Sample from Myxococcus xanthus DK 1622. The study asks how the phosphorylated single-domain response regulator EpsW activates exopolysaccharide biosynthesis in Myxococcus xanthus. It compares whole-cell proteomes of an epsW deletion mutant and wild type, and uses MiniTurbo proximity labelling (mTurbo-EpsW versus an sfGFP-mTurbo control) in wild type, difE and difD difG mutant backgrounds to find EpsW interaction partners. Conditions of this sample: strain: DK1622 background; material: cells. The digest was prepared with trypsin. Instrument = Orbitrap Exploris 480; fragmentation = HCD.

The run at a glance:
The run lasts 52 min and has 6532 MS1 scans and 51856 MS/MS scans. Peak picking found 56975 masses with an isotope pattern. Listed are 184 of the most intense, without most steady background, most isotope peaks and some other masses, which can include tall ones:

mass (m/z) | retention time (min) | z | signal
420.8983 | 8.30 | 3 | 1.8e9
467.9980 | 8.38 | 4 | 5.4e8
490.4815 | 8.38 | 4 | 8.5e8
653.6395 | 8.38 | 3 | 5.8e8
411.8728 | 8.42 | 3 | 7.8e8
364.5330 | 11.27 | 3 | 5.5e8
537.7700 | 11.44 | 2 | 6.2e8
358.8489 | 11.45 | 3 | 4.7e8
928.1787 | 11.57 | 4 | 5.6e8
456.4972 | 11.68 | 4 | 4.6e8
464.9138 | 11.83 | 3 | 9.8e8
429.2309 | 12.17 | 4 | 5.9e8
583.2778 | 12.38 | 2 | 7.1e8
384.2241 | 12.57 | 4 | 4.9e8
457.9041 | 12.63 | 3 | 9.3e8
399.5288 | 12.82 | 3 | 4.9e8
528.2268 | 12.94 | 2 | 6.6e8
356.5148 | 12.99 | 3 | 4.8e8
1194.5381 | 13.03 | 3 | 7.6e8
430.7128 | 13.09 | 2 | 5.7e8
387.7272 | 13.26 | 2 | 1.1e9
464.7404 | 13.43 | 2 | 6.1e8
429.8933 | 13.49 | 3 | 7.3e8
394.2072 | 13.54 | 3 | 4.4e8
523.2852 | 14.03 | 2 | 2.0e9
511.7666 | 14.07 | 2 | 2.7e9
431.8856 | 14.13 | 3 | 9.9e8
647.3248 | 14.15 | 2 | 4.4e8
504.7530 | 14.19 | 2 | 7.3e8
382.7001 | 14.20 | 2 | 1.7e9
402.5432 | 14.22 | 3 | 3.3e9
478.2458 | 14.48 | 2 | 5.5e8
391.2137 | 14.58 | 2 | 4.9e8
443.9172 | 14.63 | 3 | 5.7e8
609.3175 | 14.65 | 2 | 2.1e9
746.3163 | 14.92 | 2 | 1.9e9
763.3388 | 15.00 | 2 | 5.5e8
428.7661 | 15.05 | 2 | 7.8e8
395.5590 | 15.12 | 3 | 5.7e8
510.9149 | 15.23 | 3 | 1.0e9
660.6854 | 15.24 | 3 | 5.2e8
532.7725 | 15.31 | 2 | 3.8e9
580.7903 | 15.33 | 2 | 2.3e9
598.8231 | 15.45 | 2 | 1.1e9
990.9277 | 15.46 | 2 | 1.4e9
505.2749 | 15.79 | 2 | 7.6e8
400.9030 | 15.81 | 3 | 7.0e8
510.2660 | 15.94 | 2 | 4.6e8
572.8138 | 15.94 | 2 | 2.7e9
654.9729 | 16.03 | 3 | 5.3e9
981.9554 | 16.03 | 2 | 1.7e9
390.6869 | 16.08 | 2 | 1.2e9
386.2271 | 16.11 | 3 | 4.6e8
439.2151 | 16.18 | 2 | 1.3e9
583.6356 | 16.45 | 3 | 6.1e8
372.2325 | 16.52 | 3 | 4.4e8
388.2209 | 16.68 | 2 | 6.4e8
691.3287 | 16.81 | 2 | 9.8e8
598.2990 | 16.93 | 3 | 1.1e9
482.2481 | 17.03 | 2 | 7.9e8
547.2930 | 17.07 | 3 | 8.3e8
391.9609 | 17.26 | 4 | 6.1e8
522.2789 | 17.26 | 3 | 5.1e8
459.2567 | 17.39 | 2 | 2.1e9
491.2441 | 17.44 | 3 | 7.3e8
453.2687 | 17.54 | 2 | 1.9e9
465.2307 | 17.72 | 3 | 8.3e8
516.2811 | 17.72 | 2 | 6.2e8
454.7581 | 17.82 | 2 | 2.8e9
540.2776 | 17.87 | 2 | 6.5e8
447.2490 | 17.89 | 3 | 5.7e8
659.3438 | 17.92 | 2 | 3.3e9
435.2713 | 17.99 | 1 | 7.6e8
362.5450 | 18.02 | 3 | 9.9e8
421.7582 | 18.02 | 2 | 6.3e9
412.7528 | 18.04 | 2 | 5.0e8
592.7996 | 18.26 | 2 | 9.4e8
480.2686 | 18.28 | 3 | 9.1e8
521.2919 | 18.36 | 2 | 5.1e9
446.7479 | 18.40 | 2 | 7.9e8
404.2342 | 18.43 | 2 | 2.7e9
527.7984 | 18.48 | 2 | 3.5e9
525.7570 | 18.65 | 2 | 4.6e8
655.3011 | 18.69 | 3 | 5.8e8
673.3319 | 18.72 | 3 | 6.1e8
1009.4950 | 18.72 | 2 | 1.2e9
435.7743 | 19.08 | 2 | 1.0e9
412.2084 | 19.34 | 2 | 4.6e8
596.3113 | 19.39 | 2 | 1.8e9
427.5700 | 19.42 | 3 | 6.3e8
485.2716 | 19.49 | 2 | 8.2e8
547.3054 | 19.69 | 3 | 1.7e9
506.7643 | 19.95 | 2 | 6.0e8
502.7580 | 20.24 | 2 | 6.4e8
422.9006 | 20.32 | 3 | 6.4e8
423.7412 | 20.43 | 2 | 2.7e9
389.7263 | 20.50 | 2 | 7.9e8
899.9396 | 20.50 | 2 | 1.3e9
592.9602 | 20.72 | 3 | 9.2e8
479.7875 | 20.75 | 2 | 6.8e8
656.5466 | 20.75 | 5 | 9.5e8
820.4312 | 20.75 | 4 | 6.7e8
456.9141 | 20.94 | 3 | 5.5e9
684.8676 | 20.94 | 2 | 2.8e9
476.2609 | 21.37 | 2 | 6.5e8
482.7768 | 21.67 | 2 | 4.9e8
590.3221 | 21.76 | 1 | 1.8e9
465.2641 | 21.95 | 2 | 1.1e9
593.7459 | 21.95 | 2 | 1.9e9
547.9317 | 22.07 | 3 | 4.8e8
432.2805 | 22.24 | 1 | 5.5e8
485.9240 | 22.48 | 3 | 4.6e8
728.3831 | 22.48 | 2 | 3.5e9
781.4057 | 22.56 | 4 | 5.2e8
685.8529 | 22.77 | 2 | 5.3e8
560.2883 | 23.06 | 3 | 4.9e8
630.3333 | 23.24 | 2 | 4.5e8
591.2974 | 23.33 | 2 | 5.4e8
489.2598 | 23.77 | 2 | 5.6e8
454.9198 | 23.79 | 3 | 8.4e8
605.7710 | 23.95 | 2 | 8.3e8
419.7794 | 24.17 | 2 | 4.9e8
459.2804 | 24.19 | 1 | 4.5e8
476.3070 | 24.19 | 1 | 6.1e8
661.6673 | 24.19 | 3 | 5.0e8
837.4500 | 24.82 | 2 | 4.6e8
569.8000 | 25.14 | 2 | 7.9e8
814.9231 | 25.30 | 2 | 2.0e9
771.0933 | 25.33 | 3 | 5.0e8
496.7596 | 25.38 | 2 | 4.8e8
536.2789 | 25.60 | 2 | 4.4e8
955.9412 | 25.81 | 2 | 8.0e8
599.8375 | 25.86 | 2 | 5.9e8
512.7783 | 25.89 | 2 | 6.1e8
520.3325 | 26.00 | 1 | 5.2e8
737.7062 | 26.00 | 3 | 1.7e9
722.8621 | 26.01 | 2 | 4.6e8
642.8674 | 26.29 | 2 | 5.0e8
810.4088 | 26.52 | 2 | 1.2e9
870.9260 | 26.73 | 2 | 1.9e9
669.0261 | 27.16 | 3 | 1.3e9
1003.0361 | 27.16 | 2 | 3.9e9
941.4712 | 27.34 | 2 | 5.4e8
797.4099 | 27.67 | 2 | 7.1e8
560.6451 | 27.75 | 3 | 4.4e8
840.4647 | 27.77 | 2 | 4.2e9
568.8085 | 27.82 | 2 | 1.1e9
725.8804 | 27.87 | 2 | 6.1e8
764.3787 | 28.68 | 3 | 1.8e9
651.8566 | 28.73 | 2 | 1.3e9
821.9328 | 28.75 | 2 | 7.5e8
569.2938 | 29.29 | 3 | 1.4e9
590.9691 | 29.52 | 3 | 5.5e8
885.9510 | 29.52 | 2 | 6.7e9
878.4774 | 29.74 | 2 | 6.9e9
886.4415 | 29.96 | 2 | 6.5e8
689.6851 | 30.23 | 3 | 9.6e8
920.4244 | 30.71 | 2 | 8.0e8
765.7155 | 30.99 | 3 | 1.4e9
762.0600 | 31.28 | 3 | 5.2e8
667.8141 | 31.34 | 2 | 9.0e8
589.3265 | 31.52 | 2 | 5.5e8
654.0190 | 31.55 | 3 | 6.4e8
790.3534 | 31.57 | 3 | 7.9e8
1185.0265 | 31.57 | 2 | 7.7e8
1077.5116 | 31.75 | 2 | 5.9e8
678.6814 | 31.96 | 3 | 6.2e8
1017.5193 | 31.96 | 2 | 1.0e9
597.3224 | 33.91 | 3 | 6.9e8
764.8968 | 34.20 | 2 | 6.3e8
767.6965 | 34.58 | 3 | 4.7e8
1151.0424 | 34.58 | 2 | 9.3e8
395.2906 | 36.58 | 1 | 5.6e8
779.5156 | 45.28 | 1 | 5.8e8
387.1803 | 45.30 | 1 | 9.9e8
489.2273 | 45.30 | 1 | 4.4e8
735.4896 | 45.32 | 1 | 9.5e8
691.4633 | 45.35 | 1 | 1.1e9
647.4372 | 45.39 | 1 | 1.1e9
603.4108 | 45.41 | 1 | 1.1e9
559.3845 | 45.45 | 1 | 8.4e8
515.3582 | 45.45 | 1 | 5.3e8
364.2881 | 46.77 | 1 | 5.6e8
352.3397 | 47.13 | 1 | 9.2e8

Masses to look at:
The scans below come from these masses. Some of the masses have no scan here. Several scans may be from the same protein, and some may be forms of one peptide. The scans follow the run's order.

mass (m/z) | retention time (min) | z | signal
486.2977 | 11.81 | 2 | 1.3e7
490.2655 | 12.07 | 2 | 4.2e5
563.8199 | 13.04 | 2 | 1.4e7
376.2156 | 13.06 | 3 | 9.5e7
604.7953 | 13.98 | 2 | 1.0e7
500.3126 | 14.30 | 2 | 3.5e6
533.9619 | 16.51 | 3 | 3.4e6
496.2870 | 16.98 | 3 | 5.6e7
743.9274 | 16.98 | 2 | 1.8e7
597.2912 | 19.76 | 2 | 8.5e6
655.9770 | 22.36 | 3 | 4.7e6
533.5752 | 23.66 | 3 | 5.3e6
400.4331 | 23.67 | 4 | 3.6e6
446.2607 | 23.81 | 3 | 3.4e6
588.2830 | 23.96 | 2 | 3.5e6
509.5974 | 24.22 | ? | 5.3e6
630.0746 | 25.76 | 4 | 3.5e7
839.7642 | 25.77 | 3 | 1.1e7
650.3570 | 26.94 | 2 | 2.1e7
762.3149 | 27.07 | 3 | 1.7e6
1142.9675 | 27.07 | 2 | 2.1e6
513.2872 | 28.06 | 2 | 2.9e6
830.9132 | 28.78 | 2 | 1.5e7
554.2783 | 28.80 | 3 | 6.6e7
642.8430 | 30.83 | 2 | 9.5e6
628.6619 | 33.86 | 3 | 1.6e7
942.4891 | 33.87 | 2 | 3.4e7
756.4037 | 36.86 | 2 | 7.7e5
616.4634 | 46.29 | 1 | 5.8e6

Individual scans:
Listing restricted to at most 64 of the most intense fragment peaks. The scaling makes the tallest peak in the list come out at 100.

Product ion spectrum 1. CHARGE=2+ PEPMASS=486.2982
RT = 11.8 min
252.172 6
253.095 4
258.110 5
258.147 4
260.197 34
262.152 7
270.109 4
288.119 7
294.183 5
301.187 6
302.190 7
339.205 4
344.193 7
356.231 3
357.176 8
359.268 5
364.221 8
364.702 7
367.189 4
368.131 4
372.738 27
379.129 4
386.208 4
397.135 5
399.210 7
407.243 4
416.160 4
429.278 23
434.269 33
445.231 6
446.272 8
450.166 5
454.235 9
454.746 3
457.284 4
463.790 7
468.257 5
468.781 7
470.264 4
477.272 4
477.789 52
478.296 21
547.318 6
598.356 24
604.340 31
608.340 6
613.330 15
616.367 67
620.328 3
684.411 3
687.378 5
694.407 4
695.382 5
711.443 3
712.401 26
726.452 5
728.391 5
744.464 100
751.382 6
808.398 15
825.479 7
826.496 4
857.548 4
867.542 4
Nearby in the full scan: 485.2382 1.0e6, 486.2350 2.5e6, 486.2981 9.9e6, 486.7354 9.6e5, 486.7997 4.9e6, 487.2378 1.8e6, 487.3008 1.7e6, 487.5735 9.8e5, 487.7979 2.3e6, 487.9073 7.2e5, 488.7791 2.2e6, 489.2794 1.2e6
What it could be:
#1 NLKEGAVLK: almost certain
Interpreted peaks: [(260.197, "y2"), (359.268, "y3"), (616.367, "y6"), (744.464, "y7"), (372.738, "y7 2+"), (857.548, "y8"), (429.278, "y8 2+"), (356.231, "b3"), (613.330, "b6"), (712.401, "b7"), (825.479, "b8"), (598.356, "y6-H2O"), (726.452, "y7-H2O"), (364.221, "y7-NH3 2+"), (339.205, "b3-NH3"), (695.382, "b7-NH3"), (477.789, "precursor-NH3 2+"), (258.110, "int EGA"), (258.147, "int KE"), (357.176, "int EGAV"), (386.208, "int KEGA")]
Likely interfering peptide: YGM[Oxidation]GTAISR (2+, m/z 486.23): y2 262.152, b3 368.131, y4 446.272, y5 547.318, y6 604.340, y7 751.382, y8 808.398

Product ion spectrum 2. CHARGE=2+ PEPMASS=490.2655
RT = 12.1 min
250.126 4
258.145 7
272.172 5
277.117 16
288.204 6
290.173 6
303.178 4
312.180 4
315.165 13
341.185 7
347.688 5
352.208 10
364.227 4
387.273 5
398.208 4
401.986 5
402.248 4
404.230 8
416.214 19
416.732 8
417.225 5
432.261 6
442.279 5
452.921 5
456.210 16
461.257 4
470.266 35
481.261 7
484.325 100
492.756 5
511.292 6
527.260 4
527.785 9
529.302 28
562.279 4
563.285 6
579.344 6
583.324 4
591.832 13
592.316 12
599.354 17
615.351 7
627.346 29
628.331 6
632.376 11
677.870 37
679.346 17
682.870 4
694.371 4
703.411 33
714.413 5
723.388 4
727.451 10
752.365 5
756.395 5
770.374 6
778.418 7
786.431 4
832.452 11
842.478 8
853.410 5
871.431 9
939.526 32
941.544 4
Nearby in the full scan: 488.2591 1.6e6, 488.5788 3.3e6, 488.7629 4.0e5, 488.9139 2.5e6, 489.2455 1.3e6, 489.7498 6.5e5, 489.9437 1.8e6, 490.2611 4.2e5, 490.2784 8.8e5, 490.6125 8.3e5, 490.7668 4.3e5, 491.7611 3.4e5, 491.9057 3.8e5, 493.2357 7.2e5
What it could be:
#1 FEASLKER: highly likely
Interpreted peaks: [(432.261, "y3"), (632.376, "y5"), (703.411, "y6"), (352.208, "y6 2+"), (832.452, "y7"), (416.732, "y7 2+"), (277.117, "b2"), (615.351, "y5-NH3"), (481.261, "precursor-H2O 2+")]

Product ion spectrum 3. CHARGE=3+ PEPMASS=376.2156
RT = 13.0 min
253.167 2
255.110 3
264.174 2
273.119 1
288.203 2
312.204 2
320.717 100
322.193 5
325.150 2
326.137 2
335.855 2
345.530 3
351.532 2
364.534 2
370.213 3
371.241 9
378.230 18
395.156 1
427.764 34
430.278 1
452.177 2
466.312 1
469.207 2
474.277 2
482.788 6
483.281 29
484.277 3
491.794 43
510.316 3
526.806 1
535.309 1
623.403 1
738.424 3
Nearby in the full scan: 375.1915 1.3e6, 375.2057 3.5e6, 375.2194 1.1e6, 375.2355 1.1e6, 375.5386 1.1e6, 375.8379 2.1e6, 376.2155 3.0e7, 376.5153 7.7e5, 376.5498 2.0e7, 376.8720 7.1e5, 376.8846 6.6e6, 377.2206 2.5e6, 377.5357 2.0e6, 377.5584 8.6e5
What it could be:
#1 GSQVDIRPVR: almost certain
Interpreted peaks: [(371.241, "y3"), (264.174, "y4 2+"), (320.717, "y5 2+"), (378.230, "y6 2+"), (427.764, "y7 2+"), (491.794, "y8 2+"), (535.309, "y9 2+"), (273.119, "b3"), (510.316, "y4-NH3"), (623.403, "y5-NH3"), (312.204, "y5-NH3 2+"), (738.424, "y6-NH3"), (482.788, "y8-H2O 2+"), (483.281, "y8-NH3 2+"), (255.110, "b3-H2O"), (469.207, "b5-H2O"), (370.213, "precursor-H2O 3+"), (466.312, "int IRPV")]

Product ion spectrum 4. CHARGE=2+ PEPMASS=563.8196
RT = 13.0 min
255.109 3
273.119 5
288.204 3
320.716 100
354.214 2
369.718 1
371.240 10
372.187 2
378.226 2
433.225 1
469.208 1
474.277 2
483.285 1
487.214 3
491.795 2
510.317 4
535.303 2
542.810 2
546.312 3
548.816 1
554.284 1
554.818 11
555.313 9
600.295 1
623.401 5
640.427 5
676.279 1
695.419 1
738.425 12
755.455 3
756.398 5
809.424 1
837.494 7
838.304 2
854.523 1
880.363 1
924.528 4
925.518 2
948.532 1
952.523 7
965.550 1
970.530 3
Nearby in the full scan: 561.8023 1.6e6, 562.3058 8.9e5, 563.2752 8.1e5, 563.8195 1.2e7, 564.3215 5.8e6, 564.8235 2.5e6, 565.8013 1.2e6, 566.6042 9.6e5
Same neutral mass as scan 3, at another charge and at about the same time. The peaks in common include that scan's b3, y3, y5 2+, y6 2+, y8 2+ and y9 2+.
What it could be:
#1 GSQVDIRPVR: almost certain
Interpreted peaks: [(371.240, "y3"), (640.427, "y5"), (320.716, "y5 2+"), (755.455, "y6"), (378.226, "y6 2+"), (854.523, "y7"), (491.795, "y8 2+"), (535.303, "y9 2+"), (273.119, "b3"), (372.187, "b4"), (487.214, "b5"), (600.295, "b6"), (756.398, "b7"), (952.523, "b9"), (354.214, "y3-NH3"), (510.317, "y4-NH3"), (623.401, "y5-NH3"), (738.425, "y6-NH3"), (369.718, "y6-NH3 2+"), (837.494, "y7-NH3"), (965.550, "y8-NH3"), (483.285, "y8-NH3 2+"), (255.109, "b3-H2O"), (469.208, "b5-H2O"), (924.528, "a9"), (554.818, "precursor-H2O 2+"), (555.313, "precursor-NH3 2+")]

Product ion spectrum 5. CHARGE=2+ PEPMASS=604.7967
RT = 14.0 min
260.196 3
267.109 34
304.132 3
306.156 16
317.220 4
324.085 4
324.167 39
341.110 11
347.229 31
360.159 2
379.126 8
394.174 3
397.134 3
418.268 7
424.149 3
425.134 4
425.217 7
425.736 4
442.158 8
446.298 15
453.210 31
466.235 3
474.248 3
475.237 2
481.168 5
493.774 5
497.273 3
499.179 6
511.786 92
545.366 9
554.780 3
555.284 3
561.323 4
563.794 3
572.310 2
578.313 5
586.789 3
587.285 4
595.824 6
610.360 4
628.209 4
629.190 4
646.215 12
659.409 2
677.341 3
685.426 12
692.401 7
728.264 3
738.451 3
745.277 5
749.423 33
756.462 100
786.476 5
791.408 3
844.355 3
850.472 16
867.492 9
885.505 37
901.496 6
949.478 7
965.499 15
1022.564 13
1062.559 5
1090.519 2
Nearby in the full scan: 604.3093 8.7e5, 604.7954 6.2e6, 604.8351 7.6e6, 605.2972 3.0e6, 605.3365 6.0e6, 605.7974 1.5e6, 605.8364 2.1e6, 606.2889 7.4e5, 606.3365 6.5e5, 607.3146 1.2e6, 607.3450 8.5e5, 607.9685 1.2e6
What it could be:
#1 ENDTGM[Oxidation]VVLSK: almost certain
Interpreted peaks: [(347.229, "y3"), (446.298, "y4"), (545.366, "y5"), (692.401, "y6"), (749.423, "y7"), (850.472, "y8"), (425.736, "y8 2+"), (965.499, "y9"), (685.426, "y7-CH4SO"), (786.476, "y8-CH4SO"), (901.496, "y9-CH4SO"), (474.248, "y9-H2O 2+"), (341.110, "b3-H2O"), (442.158, "b4-H2O"), (499.179, "b5-H2O"), (646.215, "b6-H2O"), (745.277, "b7-H2O"), (844.355, "b8-H2O"), (304.132, "int GM[Oxidation]V")]
Likely interfering peptide: SVHEPLQTGIK (2+, m/z 604.84): y2 260.196, y3 317.220, b3 324.167, y4 418.268, b4 453.210, y6 659.409, y7 756.462, b7 791.408, y8 885.505, b9 949.478, y9 1022.564, b10 1062.559

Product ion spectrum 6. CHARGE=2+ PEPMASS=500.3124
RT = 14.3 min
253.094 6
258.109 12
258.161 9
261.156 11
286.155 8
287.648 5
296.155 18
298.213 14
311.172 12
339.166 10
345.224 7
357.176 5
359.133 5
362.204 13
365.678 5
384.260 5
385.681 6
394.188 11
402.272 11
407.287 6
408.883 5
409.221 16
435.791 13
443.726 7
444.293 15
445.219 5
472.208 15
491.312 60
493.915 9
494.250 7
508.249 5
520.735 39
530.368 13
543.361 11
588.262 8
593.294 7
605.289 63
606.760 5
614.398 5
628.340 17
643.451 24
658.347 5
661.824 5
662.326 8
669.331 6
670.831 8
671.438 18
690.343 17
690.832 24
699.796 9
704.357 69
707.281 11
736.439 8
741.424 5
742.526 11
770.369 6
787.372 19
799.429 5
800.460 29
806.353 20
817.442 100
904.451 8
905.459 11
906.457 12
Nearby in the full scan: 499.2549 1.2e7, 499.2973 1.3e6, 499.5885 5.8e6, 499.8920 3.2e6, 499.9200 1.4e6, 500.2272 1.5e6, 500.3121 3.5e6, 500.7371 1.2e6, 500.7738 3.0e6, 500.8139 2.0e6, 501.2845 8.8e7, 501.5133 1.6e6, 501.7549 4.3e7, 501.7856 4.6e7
What it could be:
#1 EGAVLKGVVK: almost certain
Interpreted peaks: [(402.272, "y4"), (530.368, "y5"), (643.451, "y6"), (742.526, "y7"), (407.287, "y8 2+"), (435.791, "y9 2+"), (258.109, "b3"), (357.176, "b4"), (384.260, "y4-H2O"), (339.166, "b4-H2O"), (736.439, "b8-H2O"), (491.312, "precursor-H2O 2+")]

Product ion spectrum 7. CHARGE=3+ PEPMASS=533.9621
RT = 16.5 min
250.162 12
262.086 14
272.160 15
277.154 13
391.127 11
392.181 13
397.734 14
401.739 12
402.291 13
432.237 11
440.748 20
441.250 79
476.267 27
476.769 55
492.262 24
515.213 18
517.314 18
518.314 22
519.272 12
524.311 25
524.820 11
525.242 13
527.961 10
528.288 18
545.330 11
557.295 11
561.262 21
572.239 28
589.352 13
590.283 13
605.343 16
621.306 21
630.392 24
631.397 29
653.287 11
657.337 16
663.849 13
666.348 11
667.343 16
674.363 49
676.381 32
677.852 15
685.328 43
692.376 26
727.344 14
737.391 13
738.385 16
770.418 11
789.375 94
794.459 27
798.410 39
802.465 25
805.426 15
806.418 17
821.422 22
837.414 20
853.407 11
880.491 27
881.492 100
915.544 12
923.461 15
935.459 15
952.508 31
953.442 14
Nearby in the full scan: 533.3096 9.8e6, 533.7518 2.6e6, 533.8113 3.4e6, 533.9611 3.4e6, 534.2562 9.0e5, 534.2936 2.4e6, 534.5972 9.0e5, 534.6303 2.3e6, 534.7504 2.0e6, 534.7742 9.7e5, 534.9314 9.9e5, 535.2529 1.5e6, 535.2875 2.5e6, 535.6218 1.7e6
What it could be:
#1 ERGGDGILKEGEIVK: almost certain
Interpreted peaks: [(545.330, "y5"), (674.363, "y6"), (802.465, "y7"), (401.739, "y7 2+"), (915.544, "y8"), (515.213, "b5"), (572.239, "b6"), (685.328, "b7"), (798.410, "b8"), (621.306, "b12 2+"), (677.852, "b13 2+"), (657.337, "y6-NH3"), (519.272, "b10-H2O 2+"), (770.418, "a8"), (527.961, "precursor-H2O 3+"), (528.288, "precursor-NH3 3+")]
Likely interfering peptide: M[Oxidation]NESIAMVR (2+, m/z 533.75): b2 262.086, b3 391.127, y4 476.267, y5 589.352, y6 676.381, y7 805.426

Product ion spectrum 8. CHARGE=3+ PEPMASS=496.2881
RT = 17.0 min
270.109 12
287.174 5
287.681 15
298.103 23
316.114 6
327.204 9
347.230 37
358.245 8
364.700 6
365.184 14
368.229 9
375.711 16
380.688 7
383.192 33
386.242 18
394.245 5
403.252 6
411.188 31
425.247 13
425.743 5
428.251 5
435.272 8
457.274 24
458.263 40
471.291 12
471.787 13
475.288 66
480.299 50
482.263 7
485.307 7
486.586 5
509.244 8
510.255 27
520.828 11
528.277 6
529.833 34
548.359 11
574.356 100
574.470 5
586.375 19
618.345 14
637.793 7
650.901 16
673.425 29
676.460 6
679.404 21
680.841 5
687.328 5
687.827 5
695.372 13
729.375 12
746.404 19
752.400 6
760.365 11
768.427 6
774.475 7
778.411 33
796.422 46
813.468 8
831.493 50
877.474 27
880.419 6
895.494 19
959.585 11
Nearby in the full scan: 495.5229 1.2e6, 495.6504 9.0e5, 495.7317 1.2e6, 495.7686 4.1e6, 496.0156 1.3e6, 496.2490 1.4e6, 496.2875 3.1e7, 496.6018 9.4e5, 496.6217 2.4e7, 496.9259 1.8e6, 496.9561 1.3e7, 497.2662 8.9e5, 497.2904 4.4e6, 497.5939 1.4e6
What it could be:
#1 EGEIVKGTVVQVTK: almost certain
Interpreted peaks: [(347.230, "y3"), (475.288, "y4"), (574.356, "y5"), (287.681, "y5 2+"), (673.425, "y6"), (774.475, "y7"), (831.493, "y8"), (959.585, "y9"), (480.299, "y9 2+"), (529.833, "y10 2+"), (586.375, "y11 2+"), (650.901, "y12 2+"), (679.404, "y13 2+"), (316.114, "b3"), (457.274, "y4-H2O"), (458.263, "y4-NH3"), (471.291, "y9-H2O 2+"), (471.787, "y9-NH3 2+"), (520.828, "y10-H2O 2+"), (298.103, "b3-H2O"), (411.188, "b4-H2O"), (510.255, "b5-H2O"), (695.372, "b7-H2O"), (796.422, "b8-H2O"), (895.494, "b9-H2O"), (287.174, "int KGT"), (327.204, "int VVQ"), (386.242, "int VKGT"), (428.251, "int TVVQ")]

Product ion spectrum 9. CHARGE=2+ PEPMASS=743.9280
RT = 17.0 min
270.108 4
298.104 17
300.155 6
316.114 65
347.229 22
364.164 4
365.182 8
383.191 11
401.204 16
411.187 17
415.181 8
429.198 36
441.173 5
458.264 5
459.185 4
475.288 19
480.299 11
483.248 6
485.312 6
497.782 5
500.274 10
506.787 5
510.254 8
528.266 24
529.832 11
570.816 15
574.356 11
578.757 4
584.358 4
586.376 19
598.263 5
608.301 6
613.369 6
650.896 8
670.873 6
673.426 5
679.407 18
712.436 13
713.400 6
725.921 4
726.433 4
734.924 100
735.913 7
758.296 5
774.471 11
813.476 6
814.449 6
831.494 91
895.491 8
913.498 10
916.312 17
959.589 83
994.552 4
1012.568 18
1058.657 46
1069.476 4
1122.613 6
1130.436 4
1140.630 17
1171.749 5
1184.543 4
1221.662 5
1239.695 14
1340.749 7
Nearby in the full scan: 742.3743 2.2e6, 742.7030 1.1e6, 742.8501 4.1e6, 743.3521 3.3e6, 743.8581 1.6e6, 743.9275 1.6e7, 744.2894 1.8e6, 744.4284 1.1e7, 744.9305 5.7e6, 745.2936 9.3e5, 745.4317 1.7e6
The same neutral mass as scan 8, at another charge and at about the same time. Recurring here: that scan's y7, y8, y9, y9 2+, y10 2+, y11 2+, y12 2+ and y13 2+.
What it could be:
#1 EGEIVKGTVVQVTK: almost certain
Interpreted peaks: [(347.229, "y3"), (475.288, "y4"), (574.356, "y5"), (673.426, "y6"), (774.471, "y7"), (831.494, "y8"), (959.589, "y9"), (480.299, "y9 2+"), (1058.657, "y10"), (529.832, "y10 2+"), (1171.749, "y11"), (586.376, "y11 2+"), (650.896, "y12 2+"), (679.407, "y13 2+"), (316.114, "b3"), (429.198, "b4"), (528.266, "b5"), (913.498, "b9"), (1012.568, "b10"), (506.787, "b10 2+"), (1140.630, "b11"), (570.816, "b11 2+"), (1239.695, "b12"), (1340.749, "b13"), (670.873, "b13 2+"), (458.264, "y4-NH3"), (813.476, "y8-H2O"), (298.104, "b3-H2O"), (411.187, "b4-H2O"), (510.254, "b5-H2O"), (895.491, "b9-H2O"), (994.552, "b10-H2O"), (497.782, "b10-H2O 2+"), (1122.613, "b11-H2O"), (401.204, "a4"), (500.274, "a5"), (734.924, "precursor-H2O 2+"), (300.155, "int GEI")]

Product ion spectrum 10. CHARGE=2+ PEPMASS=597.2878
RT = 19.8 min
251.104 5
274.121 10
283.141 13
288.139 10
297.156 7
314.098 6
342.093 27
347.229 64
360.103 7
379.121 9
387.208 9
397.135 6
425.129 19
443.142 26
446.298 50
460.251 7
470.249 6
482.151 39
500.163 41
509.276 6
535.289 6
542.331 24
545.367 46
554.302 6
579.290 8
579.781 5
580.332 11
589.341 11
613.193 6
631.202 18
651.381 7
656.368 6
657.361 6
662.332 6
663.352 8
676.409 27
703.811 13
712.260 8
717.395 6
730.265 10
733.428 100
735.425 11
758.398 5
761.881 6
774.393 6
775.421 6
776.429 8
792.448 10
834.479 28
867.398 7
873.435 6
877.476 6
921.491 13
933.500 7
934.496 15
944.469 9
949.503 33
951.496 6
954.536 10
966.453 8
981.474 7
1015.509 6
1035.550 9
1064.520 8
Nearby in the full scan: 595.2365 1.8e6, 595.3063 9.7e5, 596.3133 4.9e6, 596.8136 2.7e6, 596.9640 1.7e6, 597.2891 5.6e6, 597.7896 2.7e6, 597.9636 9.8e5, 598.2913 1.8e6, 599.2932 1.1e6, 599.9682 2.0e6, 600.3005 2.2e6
Against scan 5, this peptide measures about 15.02 Da lighter. Shared peaks include scan 5's y3, y4 and y5.
What it could be:
#1 EN[Deamidated]DTGMVVLSK: almost certain
Interpreted peaks: [(347.229, "y3"), (446.298, "y4"), (545.367, "y5"), (676.409, "y6"), (733.428, "y7"), (834.479, "y8"), (949.503, "y9"), (360.103, "b3"), (342.093, "b3-H2O"), (443.142, "b4-H2O"), (500.163, "b5-H2O"), (631.202, "b6-H2O"), (730.265, "b7-H2O"), (288.139, "int GMV"), (387.208, "int GMVV")]

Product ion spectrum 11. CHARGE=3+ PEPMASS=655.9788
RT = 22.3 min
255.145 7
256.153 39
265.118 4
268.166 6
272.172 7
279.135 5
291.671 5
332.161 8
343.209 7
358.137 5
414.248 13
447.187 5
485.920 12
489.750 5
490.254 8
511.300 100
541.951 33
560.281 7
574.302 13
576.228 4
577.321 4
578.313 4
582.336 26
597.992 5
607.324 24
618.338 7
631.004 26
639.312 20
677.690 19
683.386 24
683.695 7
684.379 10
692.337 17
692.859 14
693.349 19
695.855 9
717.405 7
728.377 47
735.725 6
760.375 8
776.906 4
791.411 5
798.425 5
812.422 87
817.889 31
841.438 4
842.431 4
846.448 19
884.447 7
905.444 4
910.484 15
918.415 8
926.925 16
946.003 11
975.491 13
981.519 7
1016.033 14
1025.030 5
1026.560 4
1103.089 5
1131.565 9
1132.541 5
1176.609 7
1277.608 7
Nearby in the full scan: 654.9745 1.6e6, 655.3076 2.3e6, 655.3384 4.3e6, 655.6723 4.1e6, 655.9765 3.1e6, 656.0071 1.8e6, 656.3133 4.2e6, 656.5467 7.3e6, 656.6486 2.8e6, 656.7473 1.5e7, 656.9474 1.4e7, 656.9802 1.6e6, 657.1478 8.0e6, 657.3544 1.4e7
What it could be:
#1 IW[Dioxidation]DEISAAC[Carbamidomethyl]ERDEIVK: about even
Interpreted peaks: [(560.281, "y9 2+"), (1277.608, "y11"), (639.312, "y11 2+"), (695.855, "y12 2+"), (760.375, "y13 2+"), (817.889, "y14 2+"), (926.925, "y15 2+"), (332.161, "b2"), (447.187, "b3"), (576.228, "b4"), (918.415, "b8")]

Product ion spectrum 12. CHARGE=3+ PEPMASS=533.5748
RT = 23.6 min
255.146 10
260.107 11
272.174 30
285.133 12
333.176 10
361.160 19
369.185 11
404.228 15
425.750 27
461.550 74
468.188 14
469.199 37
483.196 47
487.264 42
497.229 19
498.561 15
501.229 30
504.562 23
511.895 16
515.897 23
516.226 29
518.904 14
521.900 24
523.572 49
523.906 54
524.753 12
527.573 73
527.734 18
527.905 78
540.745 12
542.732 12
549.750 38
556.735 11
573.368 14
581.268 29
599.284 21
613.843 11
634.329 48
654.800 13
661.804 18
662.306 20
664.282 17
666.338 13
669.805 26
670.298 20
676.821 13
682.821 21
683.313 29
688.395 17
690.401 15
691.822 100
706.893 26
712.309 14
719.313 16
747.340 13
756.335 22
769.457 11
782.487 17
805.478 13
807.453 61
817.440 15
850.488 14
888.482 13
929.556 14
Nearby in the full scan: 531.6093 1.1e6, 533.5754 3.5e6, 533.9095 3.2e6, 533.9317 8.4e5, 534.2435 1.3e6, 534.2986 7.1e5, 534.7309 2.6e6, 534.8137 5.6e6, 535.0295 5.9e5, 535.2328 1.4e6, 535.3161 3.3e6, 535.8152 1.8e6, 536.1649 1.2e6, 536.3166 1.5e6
What it could be:
#1 SEGQVPISEFTNPR with a calcium ion in place of two protons (+37.947 Da) (unlocalised): highly likely
Interpreted peaks: [(272.174, "y2"), (487.264, "y4"), (634.329, "y5"), (549.750, "y9 2+"), (599.284, "y10 2+"), (691.822, "y12 2+"), (461.550, "y12 3+"), (756.335, "y13 2+"), (504.562, "y13 3+"), (501.229, "b5"), (255.146, "y2-NH3"), (369.185, "y3-NH3"), (540.745, "y9-H2O 2+"), (654.800, "y11-NH3 2+"), (682.821, "y12-H2O 2+"), (683.313, "y12-NH3 2+"), (747.340, "y13-H2O 2+"), (581.268, "b6-NH3"), (527.573, "precursor-H2O 3+"), (527.905, "precursor-NH3 3+")]

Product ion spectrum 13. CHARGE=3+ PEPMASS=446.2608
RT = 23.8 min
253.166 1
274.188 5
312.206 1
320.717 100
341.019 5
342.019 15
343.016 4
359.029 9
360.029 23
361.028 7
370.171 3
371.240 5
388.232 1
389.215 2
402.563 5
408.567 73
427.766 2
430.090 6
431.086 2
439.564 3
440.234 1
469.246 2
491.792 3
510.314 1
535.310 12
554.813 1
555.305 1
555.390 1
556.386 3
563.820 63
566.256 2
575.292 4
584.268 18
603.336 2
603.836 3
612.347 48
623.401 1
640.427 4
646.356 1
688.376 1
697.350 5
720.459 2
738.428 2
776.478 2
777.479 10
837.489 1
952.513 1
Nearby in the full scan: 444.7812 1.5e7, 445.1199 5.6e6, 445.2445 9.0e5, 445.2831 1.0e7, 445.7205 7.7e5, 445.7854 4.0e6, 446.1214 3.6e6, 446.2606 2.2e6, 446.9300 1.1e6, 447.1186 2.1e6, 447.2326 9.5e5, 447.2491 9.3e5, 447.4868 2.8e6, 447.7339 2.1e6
Against scan 3, the neutral mass is about 210.14 Da heavier. The peaks in common include scan 3's y3, y5 2+, y7 2+, y8 2+ and y9 2+.
What it could be:
#1 LPGSQVDIRPVR: almost certain
Interpreted peaks: [(274.188, "y2"), (371.240, "y3"), (640.427, "y5"), (320.717, "y5 2+"), (427.766, "y7 2+"), (491.792, "y8 2+"), (535.310, "y9 2+"), (563.820, "y10 2+"), (612.347, "y11 2+"), (408.567, "y11 3+"), (697.350, "b7"), (510.314, "y4-NH3"), (623.401, "y5-NH3"), (312.206, "y5-NH3 2+"), (738.428, "y6-NH3"), (837.489, "y7-NH3"), (554.813, "y10-H2O 2+"), (555.305, "y10-NH3 2+"), (603.336, "y11-H2O 2+"), (603.836, "y11-NH3 2+"), (370.171, "int PGSQ"), (584.268, "int PGSQVD")]

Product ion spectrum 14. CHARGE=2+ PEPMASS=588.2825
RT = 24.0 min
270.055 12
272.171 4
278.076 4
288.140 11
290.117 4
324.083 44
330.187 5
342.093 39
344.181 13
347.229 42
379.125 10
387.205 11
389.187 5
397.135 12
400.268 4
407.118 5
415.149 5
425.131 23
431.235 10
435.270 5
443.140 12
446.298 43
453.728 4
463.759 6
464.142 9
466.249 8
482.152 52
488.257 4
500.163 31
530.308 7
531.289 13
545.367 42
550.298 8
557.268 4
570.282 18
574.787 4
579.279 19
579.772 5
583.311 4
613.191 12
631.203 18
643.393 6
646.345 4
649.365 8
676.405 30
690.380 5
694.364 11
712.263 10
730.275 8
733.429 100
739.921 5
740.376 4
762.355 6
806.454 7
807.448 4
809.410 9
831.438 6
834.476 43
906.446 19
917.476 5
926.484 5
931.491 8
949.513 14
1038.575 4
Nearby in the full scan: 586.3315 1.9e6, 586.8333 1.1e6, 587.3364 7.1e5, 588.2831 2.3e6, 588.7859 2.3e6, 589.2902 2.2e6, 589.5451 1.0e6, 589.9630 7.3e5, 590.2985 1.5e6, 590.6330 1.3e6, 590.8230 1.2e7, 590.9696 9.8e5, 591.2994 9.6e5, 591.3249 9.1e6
Against scan 10, this peptide measures about 18.01 Da lighter. Shared peaks include scan 10's y3, y4, y5, y6, y7 and y8. Moved by the same mass: that scan's b3 to 342.093.
What it could be:
#1 EN[Ammonia-loss]DTGMVVLSK: more likely than not
Interpreted peaks: [(347.229, "y3"), (446.298, "y4"), (545.367, "y5"), (676.405, "y6"), (733.429, "y7"), (834.476, "y8"), (342.093, "b3"), (443.140, "b4"), (500.163, "b5"), (631.203, "b6"), (730.275, "b7"), (931.491, "y9-H2O"), (466.249, "y9-H2O 2+"), (324.083, "b3-H2O"), (425.131, "b4-H2O"), (482.152, "b5-H2O"), (613.191, "b6-H2O"), (712.263, "b7-H2O"), (415.149, "a4"), (579.279, "precursor-H2O 2+"), (579.772, "precursor-NH3 2+"), (288.140, "int GMV"), (290.117, "int TGM"), (330.187, "int MVV"), (387.205, "int GMVV"), (389.187, "int TGMV")]

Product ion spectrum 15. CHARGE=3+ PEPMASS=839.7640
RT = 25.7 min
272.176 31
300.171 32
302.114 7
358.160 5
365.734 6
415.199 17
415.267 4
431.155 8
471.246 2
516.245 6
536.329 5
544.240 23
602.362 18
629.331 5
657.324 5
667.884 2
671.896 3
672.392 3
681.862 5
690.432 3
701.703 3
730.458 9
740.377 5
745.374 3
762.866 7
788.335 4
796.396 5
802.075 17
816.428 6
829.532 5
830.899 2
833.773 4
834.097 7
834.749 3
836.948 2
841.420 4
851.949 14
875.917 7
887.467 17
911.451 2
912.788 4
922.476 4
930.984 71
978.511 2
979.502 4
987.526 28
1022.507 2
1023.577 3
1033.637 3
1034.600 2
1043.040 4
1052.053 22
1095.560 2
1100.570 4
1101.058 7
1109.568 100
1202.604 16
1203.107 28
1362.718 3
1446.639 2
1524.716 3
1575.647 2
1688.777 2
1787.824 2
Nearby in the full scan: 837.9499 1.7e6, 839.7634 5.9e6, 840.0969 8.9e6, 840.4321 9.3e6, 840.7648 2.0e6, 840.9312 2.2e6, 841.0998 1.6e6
What it could be:
#1 IWDEISAAC[Carbamidomethyl]ERDEIVKGTIVGR: almost certain
Interpreted peaks: [(602.362, "y6"), (730.458, "y7"), (365.734, "y7 2+"), (829.532, "y8"), (415.267, "y8 2+"), (536.329, "y10 2+"), (671.896, "y12 2+"), (816.428, "y14 2+"), (851.949, "y15 2+"), (887.467, "y16 2+"), (930.984, "y17 2+"), (987.526, "y18 2+"), (1052.053, "y19 2+"), (701.703, "y19 3+"), (1109.568, "y20 2+"), (1202.604, "y21 2+"), (802.075, "y21 3+"), (300.171, "b2"), (415.199, "b3"), (544.240, "b4"), (657.324, "b5"), (1446.639, "b12"), (788.335, "b13 2+"), (1688.777, "b14"), (1787.824, "b15"), (922.476, "y17-NH3 2+"), (978.511, "y18-H2O 2+"), (1043.040, "y19-H2O 2+"), (1100.570, "y20-H2O 2+"), (1101.058, "y20-NH3 2+"), (272.176, "a2"), (516.245, "a4"), (629.331, "a5"), (833.773, "precursor-H2O 3+"), (834.097, "precursor-NH3 3+"), (302.114, "int WD"), (358.160, "int DEI"), (431.155, "int WDE"), (672.392, "y12 2+ isotope"), (1203.107, "y21 2+ isotope")]

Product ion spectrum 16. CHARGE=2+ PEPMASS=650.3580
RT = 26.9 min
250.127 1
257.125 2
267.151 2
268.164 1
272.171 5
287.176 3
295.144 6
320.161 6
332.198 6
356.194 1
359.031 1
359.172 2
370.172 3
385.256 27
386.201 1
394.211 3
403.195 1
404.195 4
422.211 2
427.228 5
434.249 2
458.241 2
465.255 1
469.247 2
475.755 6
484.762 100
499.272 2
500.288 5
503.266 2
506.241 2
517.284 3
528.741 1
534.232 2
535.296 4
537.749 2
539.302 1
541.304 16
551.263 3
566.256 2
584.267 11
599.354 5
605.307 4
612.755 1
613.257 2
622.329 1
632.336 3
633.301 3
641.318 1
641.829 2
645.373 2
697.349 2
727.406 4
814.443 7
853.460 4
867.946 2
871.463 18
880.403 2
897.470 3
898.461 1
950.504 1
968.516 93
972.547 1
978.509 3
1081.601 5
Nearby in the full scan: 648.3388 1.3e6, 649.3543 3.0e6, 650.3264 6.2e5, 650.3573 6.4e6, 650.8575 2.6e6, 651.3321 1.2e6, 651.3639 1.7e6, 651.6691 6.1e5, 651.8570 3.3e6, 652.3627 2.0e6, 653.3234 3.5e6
What it could be:
#1 AFLPGSQVDIRP: almost certain
Interpreted peaks: [(272.171, "y2"), (385.256, "y3"), (599.354, "y5"), (727.406, "y6"), (814.443, "y7"), (871.463, "y8"), (968.516, "y9"), (484.762, "y9 2+"), (1081.601, "y10"), (541.304, "y10 2+"), (332.198, "b3"), (853.460, "y8-H2O"), (427.228, "y8-H2O 2+"), (950.504, "y9-H2O"), (475.755, "y9-H2O 2+"), (268.164, "int LPG"), (370.172, "int PGSQ"), (584.267, "int PGSQVD")]

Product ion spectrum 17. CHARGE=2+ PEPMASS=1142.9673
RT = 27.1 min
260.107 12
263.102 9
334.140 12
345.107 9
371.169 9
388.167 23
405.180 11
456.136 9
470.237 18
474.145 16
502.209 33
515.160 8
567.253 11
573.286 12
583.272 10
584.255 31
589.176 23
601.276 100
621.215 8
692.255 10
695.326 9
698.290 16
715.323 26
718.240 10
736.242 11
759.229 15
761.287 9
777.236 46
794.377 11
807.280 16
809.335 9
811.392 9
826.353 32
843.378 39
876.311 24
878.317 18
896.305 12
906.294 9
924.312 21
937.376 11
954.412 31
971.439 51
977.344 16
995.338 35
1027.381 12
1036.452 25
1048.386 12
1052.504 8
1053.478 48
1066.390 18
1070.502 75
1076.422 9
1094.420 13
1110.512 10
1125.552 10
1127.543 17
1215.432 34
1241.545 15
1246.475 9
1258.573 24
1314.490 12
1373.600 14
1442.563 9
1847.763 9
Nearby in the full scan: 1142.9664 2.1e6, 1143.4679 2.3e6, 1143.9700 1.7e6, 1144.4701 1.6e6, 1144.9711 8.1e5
What it could be:
#1 MQQNVNQQVGMDGGDEDFAAM: almost certain
Interpreted peaks: [(1027.381, "y10"), (1215.432, "y12"), (1314.490, "y13"), (1442.563, "y14"), (260.107, "b2"), (388.167, "b3"), (502.209, "b4"), (601.276, "b5"), (715.323, "b6"), (843.378, "b7"), (971.439, "b8"), (1070.502, "b9"), (1258.573, "b11"), (1373.600, "b12"), (583.272, "b5-H2O"), (584.255, "b5-NH3"), (698.290, "b6-NH3"), (826.353, "b7-NH3"), (954.412, "b8-NH3"), (1052.504, "b9-H2O"), (1053.478, "b9-NH3"), (1110.512, "b10-NH3"), (1241.545, "b11-NH3"), (573.286, "a5"), (263.102, "int DF"), (334.140, "int DFA"), (345.107, "int DGGD"), (371.169, "int QQN"), (405.180, "int DFAA"), (470.237, "int QQNV")]

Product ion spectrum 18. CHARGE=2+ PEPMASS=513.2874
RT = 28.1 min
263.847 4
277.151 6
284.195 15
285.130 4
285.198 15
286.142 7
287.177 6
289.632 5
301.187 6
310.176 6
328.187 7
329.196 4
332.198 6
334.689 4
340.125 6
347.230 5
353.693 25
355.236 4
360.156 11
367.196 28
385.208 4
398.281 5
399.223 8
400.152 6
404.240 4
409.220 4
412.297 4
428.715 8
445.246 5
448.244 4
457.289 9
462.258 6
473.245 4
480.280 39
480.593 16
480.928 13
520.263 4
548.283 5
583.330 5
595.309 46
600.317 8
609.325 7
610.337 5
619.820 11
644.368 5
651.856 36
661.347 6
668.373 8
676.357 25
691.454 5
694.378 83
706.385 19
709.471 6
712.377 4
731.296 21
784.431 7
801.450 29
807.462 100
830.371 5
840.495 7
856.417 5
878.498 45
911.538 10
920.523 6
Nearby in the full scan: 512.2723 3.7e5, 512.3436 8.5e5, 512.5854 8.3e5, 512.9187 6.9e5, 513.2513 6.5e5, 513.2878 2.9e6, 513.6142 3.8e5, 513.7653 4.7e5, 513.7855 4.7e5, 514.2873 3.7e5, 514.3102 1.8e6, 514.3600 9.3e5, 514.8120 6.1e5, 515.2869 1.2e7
What it could be:
#1 FAIVDIGYK: almost certain
Interpreted peaks: [(310.176, "y2"), (367.196, "y3"), (480.280, "y4"), (595.309, "y5"), (694.378, "y6"), (807.462, "y7"), (878.498, "y8"), (332.198, "b3"), (284.195, "int AIV"), (286.142, "int DIG"), (328.187, "int IVD"), (385.208, "int VDIG"), (399.223, "int AIVD")]

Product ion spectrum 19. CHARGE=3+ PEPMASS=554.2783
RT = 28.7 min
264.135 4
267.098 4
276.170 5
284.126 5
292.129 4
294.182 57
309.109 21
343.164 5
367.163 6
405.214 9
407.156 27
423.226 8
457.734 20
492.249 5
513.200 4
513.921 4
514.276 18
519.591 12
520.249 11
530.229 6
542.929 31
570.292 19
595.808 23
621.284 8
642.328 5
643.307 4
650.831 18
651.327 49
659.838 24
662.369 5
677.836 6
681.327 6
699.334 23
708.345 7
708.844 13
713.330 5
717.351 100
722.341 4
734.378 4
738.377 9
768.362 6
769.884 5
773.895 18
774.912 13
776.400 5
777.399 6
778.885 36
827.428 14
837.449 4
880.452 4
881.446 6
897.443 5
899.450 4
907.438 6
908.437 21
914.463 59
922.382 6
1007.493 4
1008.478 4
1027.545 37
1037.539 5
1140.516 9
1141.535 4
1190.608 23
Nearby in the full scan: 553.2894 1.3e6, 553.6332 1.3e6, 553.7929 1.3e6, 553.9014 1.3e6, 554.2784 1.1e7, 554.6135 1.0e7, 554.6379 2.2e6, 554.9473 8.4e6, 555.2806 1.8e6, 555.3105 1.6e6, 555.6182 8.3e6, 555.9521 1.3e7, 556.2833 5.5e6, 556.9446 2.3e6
What it could be:
#1 NLDQYISKEFEFK: almost certain
Interpreted peaks: [(294.182, "y2"), (423.226, "y3"), (570.292, "y4"), (699.334, "y5"), (827.428, "y6"), (914.463, "y7"), (457.734, "y7 2+"), (1027.545, "y8"), (514.276, "y8 2+"), (1190.608, "y9"), (595.808, "y9 2+"), (659.838, "y10 2+"), (717.351, "y11 2+"), (773.895, "y12 2+"), (343.164, "b3"), (276.170, "y2-H2O"), (405.214, "y3-H2O"), (681.327, "y5-H2O"), (897.443, "y7-NH3"), (650.831, "y10-H2O 2+"), (651.327, "y10-NH3 2+"), (708.345, "y11-H2O 2+"), (708.844, "y11-NH3 2+"), (264.135, "int QY-CO"), (292.129, "int QY"), (407.156, "int DQY"), (492.249, "int QYIS")]

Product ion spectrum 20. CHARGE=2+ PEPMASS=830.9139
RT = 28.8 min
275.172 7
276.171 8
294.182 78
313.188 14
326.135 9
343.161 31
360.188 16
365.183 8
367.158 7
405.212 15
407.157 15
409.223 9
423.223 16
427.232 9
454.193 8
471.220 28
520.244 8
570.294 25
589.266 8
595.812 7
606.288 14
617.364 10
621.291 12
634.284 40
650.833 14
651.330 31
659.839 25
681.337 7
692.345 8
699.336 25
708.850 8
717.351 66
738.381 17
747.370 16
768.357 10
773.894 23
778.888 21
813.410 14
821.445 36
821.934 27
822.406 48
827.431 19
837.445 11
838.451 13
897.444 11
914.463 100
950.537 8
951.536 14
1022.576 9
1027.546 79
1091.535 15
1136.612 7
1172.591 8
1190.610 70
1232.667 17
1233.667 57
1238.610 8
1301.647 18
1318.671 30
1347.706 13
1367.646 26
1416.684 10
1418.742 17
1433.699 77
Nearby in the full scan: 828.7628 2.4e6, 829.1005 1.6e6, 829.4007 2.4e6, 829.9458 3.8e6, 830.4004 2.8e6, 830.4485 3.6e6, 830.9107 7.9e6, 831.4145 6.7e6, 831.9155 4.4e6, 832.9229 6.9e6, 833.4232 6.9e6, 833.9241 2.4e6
Same neutral mass as scan 19, in a different charge state and at about the same time. Recurring here: scan 19's y6, y7, y8, y9, y9 2+, y10 2+, y11 2+ and y12 2+.
What it could be:
#1 NLDQYISKEFEFK: almost certain
Interpreted peaks: [(294.182, "y2"), (423.223, "y3"), (570.294, "y4"), (699.336, "y5"), (827.431, "y6"), (914.463, "y7"), (1027.546, "y8"), (1190.610, "y9"), (595.812, "y9 2+"), (1318.671, "y10"), (659.839, "y10 2+"), (1433.699, "y11"), (717.351, "y11 2+"), (773.894, "y12 2+"), (343.161, "b3"), (471.220, "b4"), (634.284, "b5"), (747.370, "b6"), (1091.535, "b9"), (1238.610, "b10"), (1367.646, "b11"), (276.171, "y2-H2O"), (405.212, "y3-H2O"), (897.444, "y7-NH3"), (1172.591, "y9-H2O"), (1301.647, "y10-NH3"), (650.833, "y10-H2O 2+"), (651.330, "y10-NH3 2+"), (326.135, "b3-NH3"), (454.193, "b4-NH3"), (606.288, "a5"), (822.406, "precursor-NH3 2+"), (407.157, "int DQY"), (520.244, "int LDQY")]

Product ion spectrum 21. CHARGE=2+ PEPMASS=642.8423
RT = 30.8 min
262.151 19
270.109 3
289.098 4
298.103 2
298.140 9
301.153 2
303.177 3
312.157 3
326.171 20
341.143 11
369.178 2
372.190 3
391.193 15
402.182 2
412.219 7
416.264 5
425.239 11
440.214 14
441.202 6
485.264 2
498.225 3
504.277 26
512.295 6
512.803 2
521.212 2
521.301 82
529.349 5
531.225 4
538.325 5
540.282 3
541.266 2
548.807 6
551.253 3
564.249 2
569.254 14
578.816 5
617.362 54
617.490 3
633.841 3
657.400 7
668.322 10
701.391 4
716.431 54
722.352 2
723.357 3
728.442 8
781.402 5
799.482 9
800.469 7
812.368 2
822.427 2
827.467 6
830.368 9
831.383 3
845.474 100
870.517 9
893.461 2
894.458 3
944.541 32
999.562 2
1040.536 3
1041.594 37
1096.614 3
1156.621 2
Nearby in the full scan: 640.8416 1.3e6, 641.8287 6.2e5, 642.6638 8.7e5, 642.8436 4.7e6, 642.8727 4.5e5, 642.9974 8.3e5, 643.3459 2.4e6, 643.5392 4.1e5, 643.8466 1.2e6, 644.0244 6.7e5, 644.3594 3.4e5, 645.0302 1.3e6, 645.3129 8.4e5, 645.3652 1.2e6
What it could be:
#1 AGDPVEVLLESR: almost certain
Interpreted peaks: [(262.151, "y2"), (391.193, "y3"), (504.277, "y4"), (617.362, "y5"), (716.431, "y6"), (845.474, "y7"), (944.541, "y8"), (1041.594, "y9"), (521.301, "y9 2+"), (1156.621, "y10"), (578.816, "y10 2+"), (341.143, "b4"), (440.214, "b5"), (569.254, "b6"), (668.322, "b7"), (781.402, "b8"), (827.467, "y7-H2O"), (512.295, "y9-H2O 2+"), (412.219, "a5"), (633.841, "precursor-H2O 2+"), (270.109, "int GDP"), (312.157, "int DPV"), (326.171, "int PVE"), (369.178, "int GDPV"), (425.239, "int PVEV"), (538.325, "int PVEVL")]

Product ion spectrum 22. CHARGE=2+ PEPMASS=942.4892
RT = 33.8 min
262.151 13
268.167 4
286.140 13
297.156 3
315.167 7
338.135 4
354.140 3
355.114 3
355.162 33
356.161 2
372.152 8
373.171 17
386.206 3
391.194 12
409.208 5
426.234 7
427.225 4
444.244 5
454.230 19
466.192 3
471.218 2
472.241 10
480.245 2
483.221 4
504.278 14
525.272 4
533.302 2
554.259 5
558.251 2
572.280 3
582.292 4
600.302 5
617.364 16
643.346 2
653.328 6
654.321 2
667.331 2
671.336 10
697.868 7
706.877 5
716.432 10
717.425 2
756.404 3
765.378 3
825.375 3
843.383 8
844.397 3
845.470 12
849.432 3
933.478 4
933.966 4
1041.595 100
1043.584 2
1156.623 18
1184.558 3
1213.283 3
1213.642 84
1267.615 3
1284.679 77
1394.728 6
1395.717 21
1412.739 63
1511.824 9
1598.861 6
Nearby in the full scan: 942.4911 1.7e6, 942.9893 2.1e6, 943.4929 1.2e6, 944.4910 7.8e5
Compared with scan 21, this peptide measures about 599.29 Da heavier. Recurring here: that scan's y2, y3, y4, y5, y6, y7, y9 and y10. Moved by the same mass: that scan's b7 to 1267.615 (b13 here).
What it could be:
#1 GEVSVQAGDPVEVLLESR: almost certain
Interpreted peaks: [(262.151, "y2"), (391.194, "y3"), (504.278, "y4"), (617.364, "y5"), (716.432, "y6"), (845.470, "y7"), (1041.595, "y9"), (1156.623, "y10"), (1213.642, "y11"), (1284.679, "y12"), (1412.739, "y13"), (706.877, "y13 2+"), (1511.824, "y14"), (756.404, "y14 2+"), (286.140, "b3"), (373.171, "b4"), (472.241, "b5"), (600.302, "b6"), (671.336, "b7"), (843.383, "b9"), (1267.615, "b13"), (1394.728, "y13-H2O"), (1395.717, "y13-NH3"), (697.868, "y13-H2O 2+"), (355.162, "b4-H2O"), (454.230, "b5-H2O"), (582.292, "b6-H2O"), (653.328, "b7-H2O"), (825.375, "b9-H2O"), (444.244, "a5"), (643.346, "a7"), (933.478, "precursor-H2O 2+"), (933.966, "precursor-NH3 2+"), (297.156, "int SVQ-H2O"), (315.167, "int SVQ"), (372.152, "int QAGD"), (386.206, "int SVQA")]

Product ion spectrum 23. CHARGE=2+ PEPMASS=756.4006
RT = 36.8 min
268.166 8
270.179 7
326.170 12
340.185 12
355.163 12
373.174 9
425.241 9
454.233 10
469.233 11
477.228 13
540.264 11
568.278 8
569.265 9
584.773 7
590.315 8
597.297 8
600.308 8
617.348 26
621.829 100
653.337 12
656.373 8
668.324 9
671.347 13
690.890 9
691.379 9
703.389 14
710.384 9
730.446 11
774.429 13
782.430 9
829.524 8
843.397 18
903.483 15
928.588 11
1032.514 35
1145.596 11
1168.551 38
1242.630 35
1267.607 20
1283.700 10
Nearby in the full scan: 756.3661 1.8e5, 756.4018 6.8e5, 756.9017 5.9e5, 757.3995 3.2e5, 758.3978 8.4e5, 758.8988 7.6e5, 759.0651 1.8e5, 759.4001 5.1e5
Against scan 22, this peptide measures about 372.18 Da lighter. Recurring here: that scan's b4, b6, b7, b9 and b13.
What it could be:
#1 GEVSVQAGDPVEVLL: highly likely
Interpreted peaks: [(373.174, "b4"), (600.308, "b6"), (671.347, "b7"), (843.397, "b9"), (1168.551, "b12"), (1267.607, "b13"), (355.163, "b4-H2O"), (454.233, "b5-H2O"), (653.337, "b7-H2O"), (425.241, "int PVEV")]

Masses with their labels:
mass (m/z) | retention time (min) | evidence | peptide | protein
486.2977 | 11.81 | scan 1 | NLKEGAVLK | rpsA
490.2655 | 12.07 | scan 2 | FEASLKER | rpsA
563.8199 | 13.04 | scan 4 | GSQVDIRPVR | rpsA
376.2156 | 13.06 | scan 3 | GSQVDIRPVR | rpsA
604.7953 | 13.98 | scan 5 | ENDTGM[Oxidation]VVLSK | rpsA
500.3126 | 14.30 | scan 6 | EGAVLKGVVK | rpsA
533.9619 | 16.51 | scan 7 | ERGGDGILKEGEIVK | rpsA
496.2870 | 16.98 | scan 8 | EGEIVKGTVVQVTK | rpsA
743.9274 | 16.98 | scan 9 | EGEIVKGTVVQVTK | rpsA
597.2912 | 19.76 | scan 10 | EN[Deamidated]DTGMVVLSK | rpsA
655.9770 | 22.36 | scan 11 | IW[Dioxidation]DEISAAC[Carbamidomethyl]ERDEIVK (only a guess) | rpsA, if the peptide is right
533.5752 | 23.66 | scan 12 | SEGQVPISEFTNPR + a calcium ion in place of two protons (+37.947 Da) (site open) | rpsA
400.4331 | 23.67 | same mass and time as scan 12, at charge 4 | SEGQVPISEFTNPR and a calcium ion in place of two protons (+37.947 Da), position not fixed by the fragments | rpsA
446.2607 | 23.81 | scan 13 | LPGSQVDIRPVR | rpsA
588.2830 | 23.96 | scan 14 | EN[Ammonia-loss]DTGMVVLSK (uncertain) | rpsA, if the peptide is right
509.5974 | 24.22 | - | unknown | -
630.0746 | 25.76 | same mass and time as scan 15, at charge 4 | IWDEISAAC[Carbamidomethyl]ERDEIVKGTIVGR | rpsA
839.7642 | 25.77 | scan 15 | IWDEISAAC[Carbamidomethyl]ERDEIVKGTIVGR | rpsA
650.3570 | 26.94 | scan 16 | AFLPGSQVDIRP | rpsA
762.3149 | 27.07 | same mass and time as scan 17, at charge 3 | MQQNVNQQVGMDGGDEDFAAM | rpsA
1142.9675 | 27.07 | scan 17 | MQQNVNQQVGMDGGDEDFAAM | rpsA
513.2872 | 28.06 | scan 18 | FAIVDIGYK | rpsA
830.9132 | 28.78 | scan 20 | NLDQYISKEFEFK | rpsA
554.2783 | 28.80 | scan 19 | NLDQYISKEFEFK | rpsA
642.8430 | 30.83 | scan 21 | AGDPVEVLLESR | rpsA
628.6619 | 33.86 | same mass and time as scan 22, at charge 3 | GEVSVQAGDPVEVLLESR | rpsA
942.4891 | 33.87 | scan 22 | GEVSVQAGDPVEVLLESR | rpsA
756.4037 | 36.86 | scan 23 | GEVSVQAGDPVEVLL | rpsA
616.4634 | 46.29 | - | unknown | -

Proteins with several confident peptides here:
- Scans 1, 2, 3, 4, 5, 6, 7, 8, 9, 10, 12, 13, 15, 16, 17, 18, 19, 20, 21, 22 and 23: 17 peptides of Small ribosomal subunit protein bS1 (rpsA, Q1D5U8). These scans cover residues 1-50, 52-103, 111-132, 145-171 and 204-216 of its 570 residues. Scans 11 and 14 may belong here too.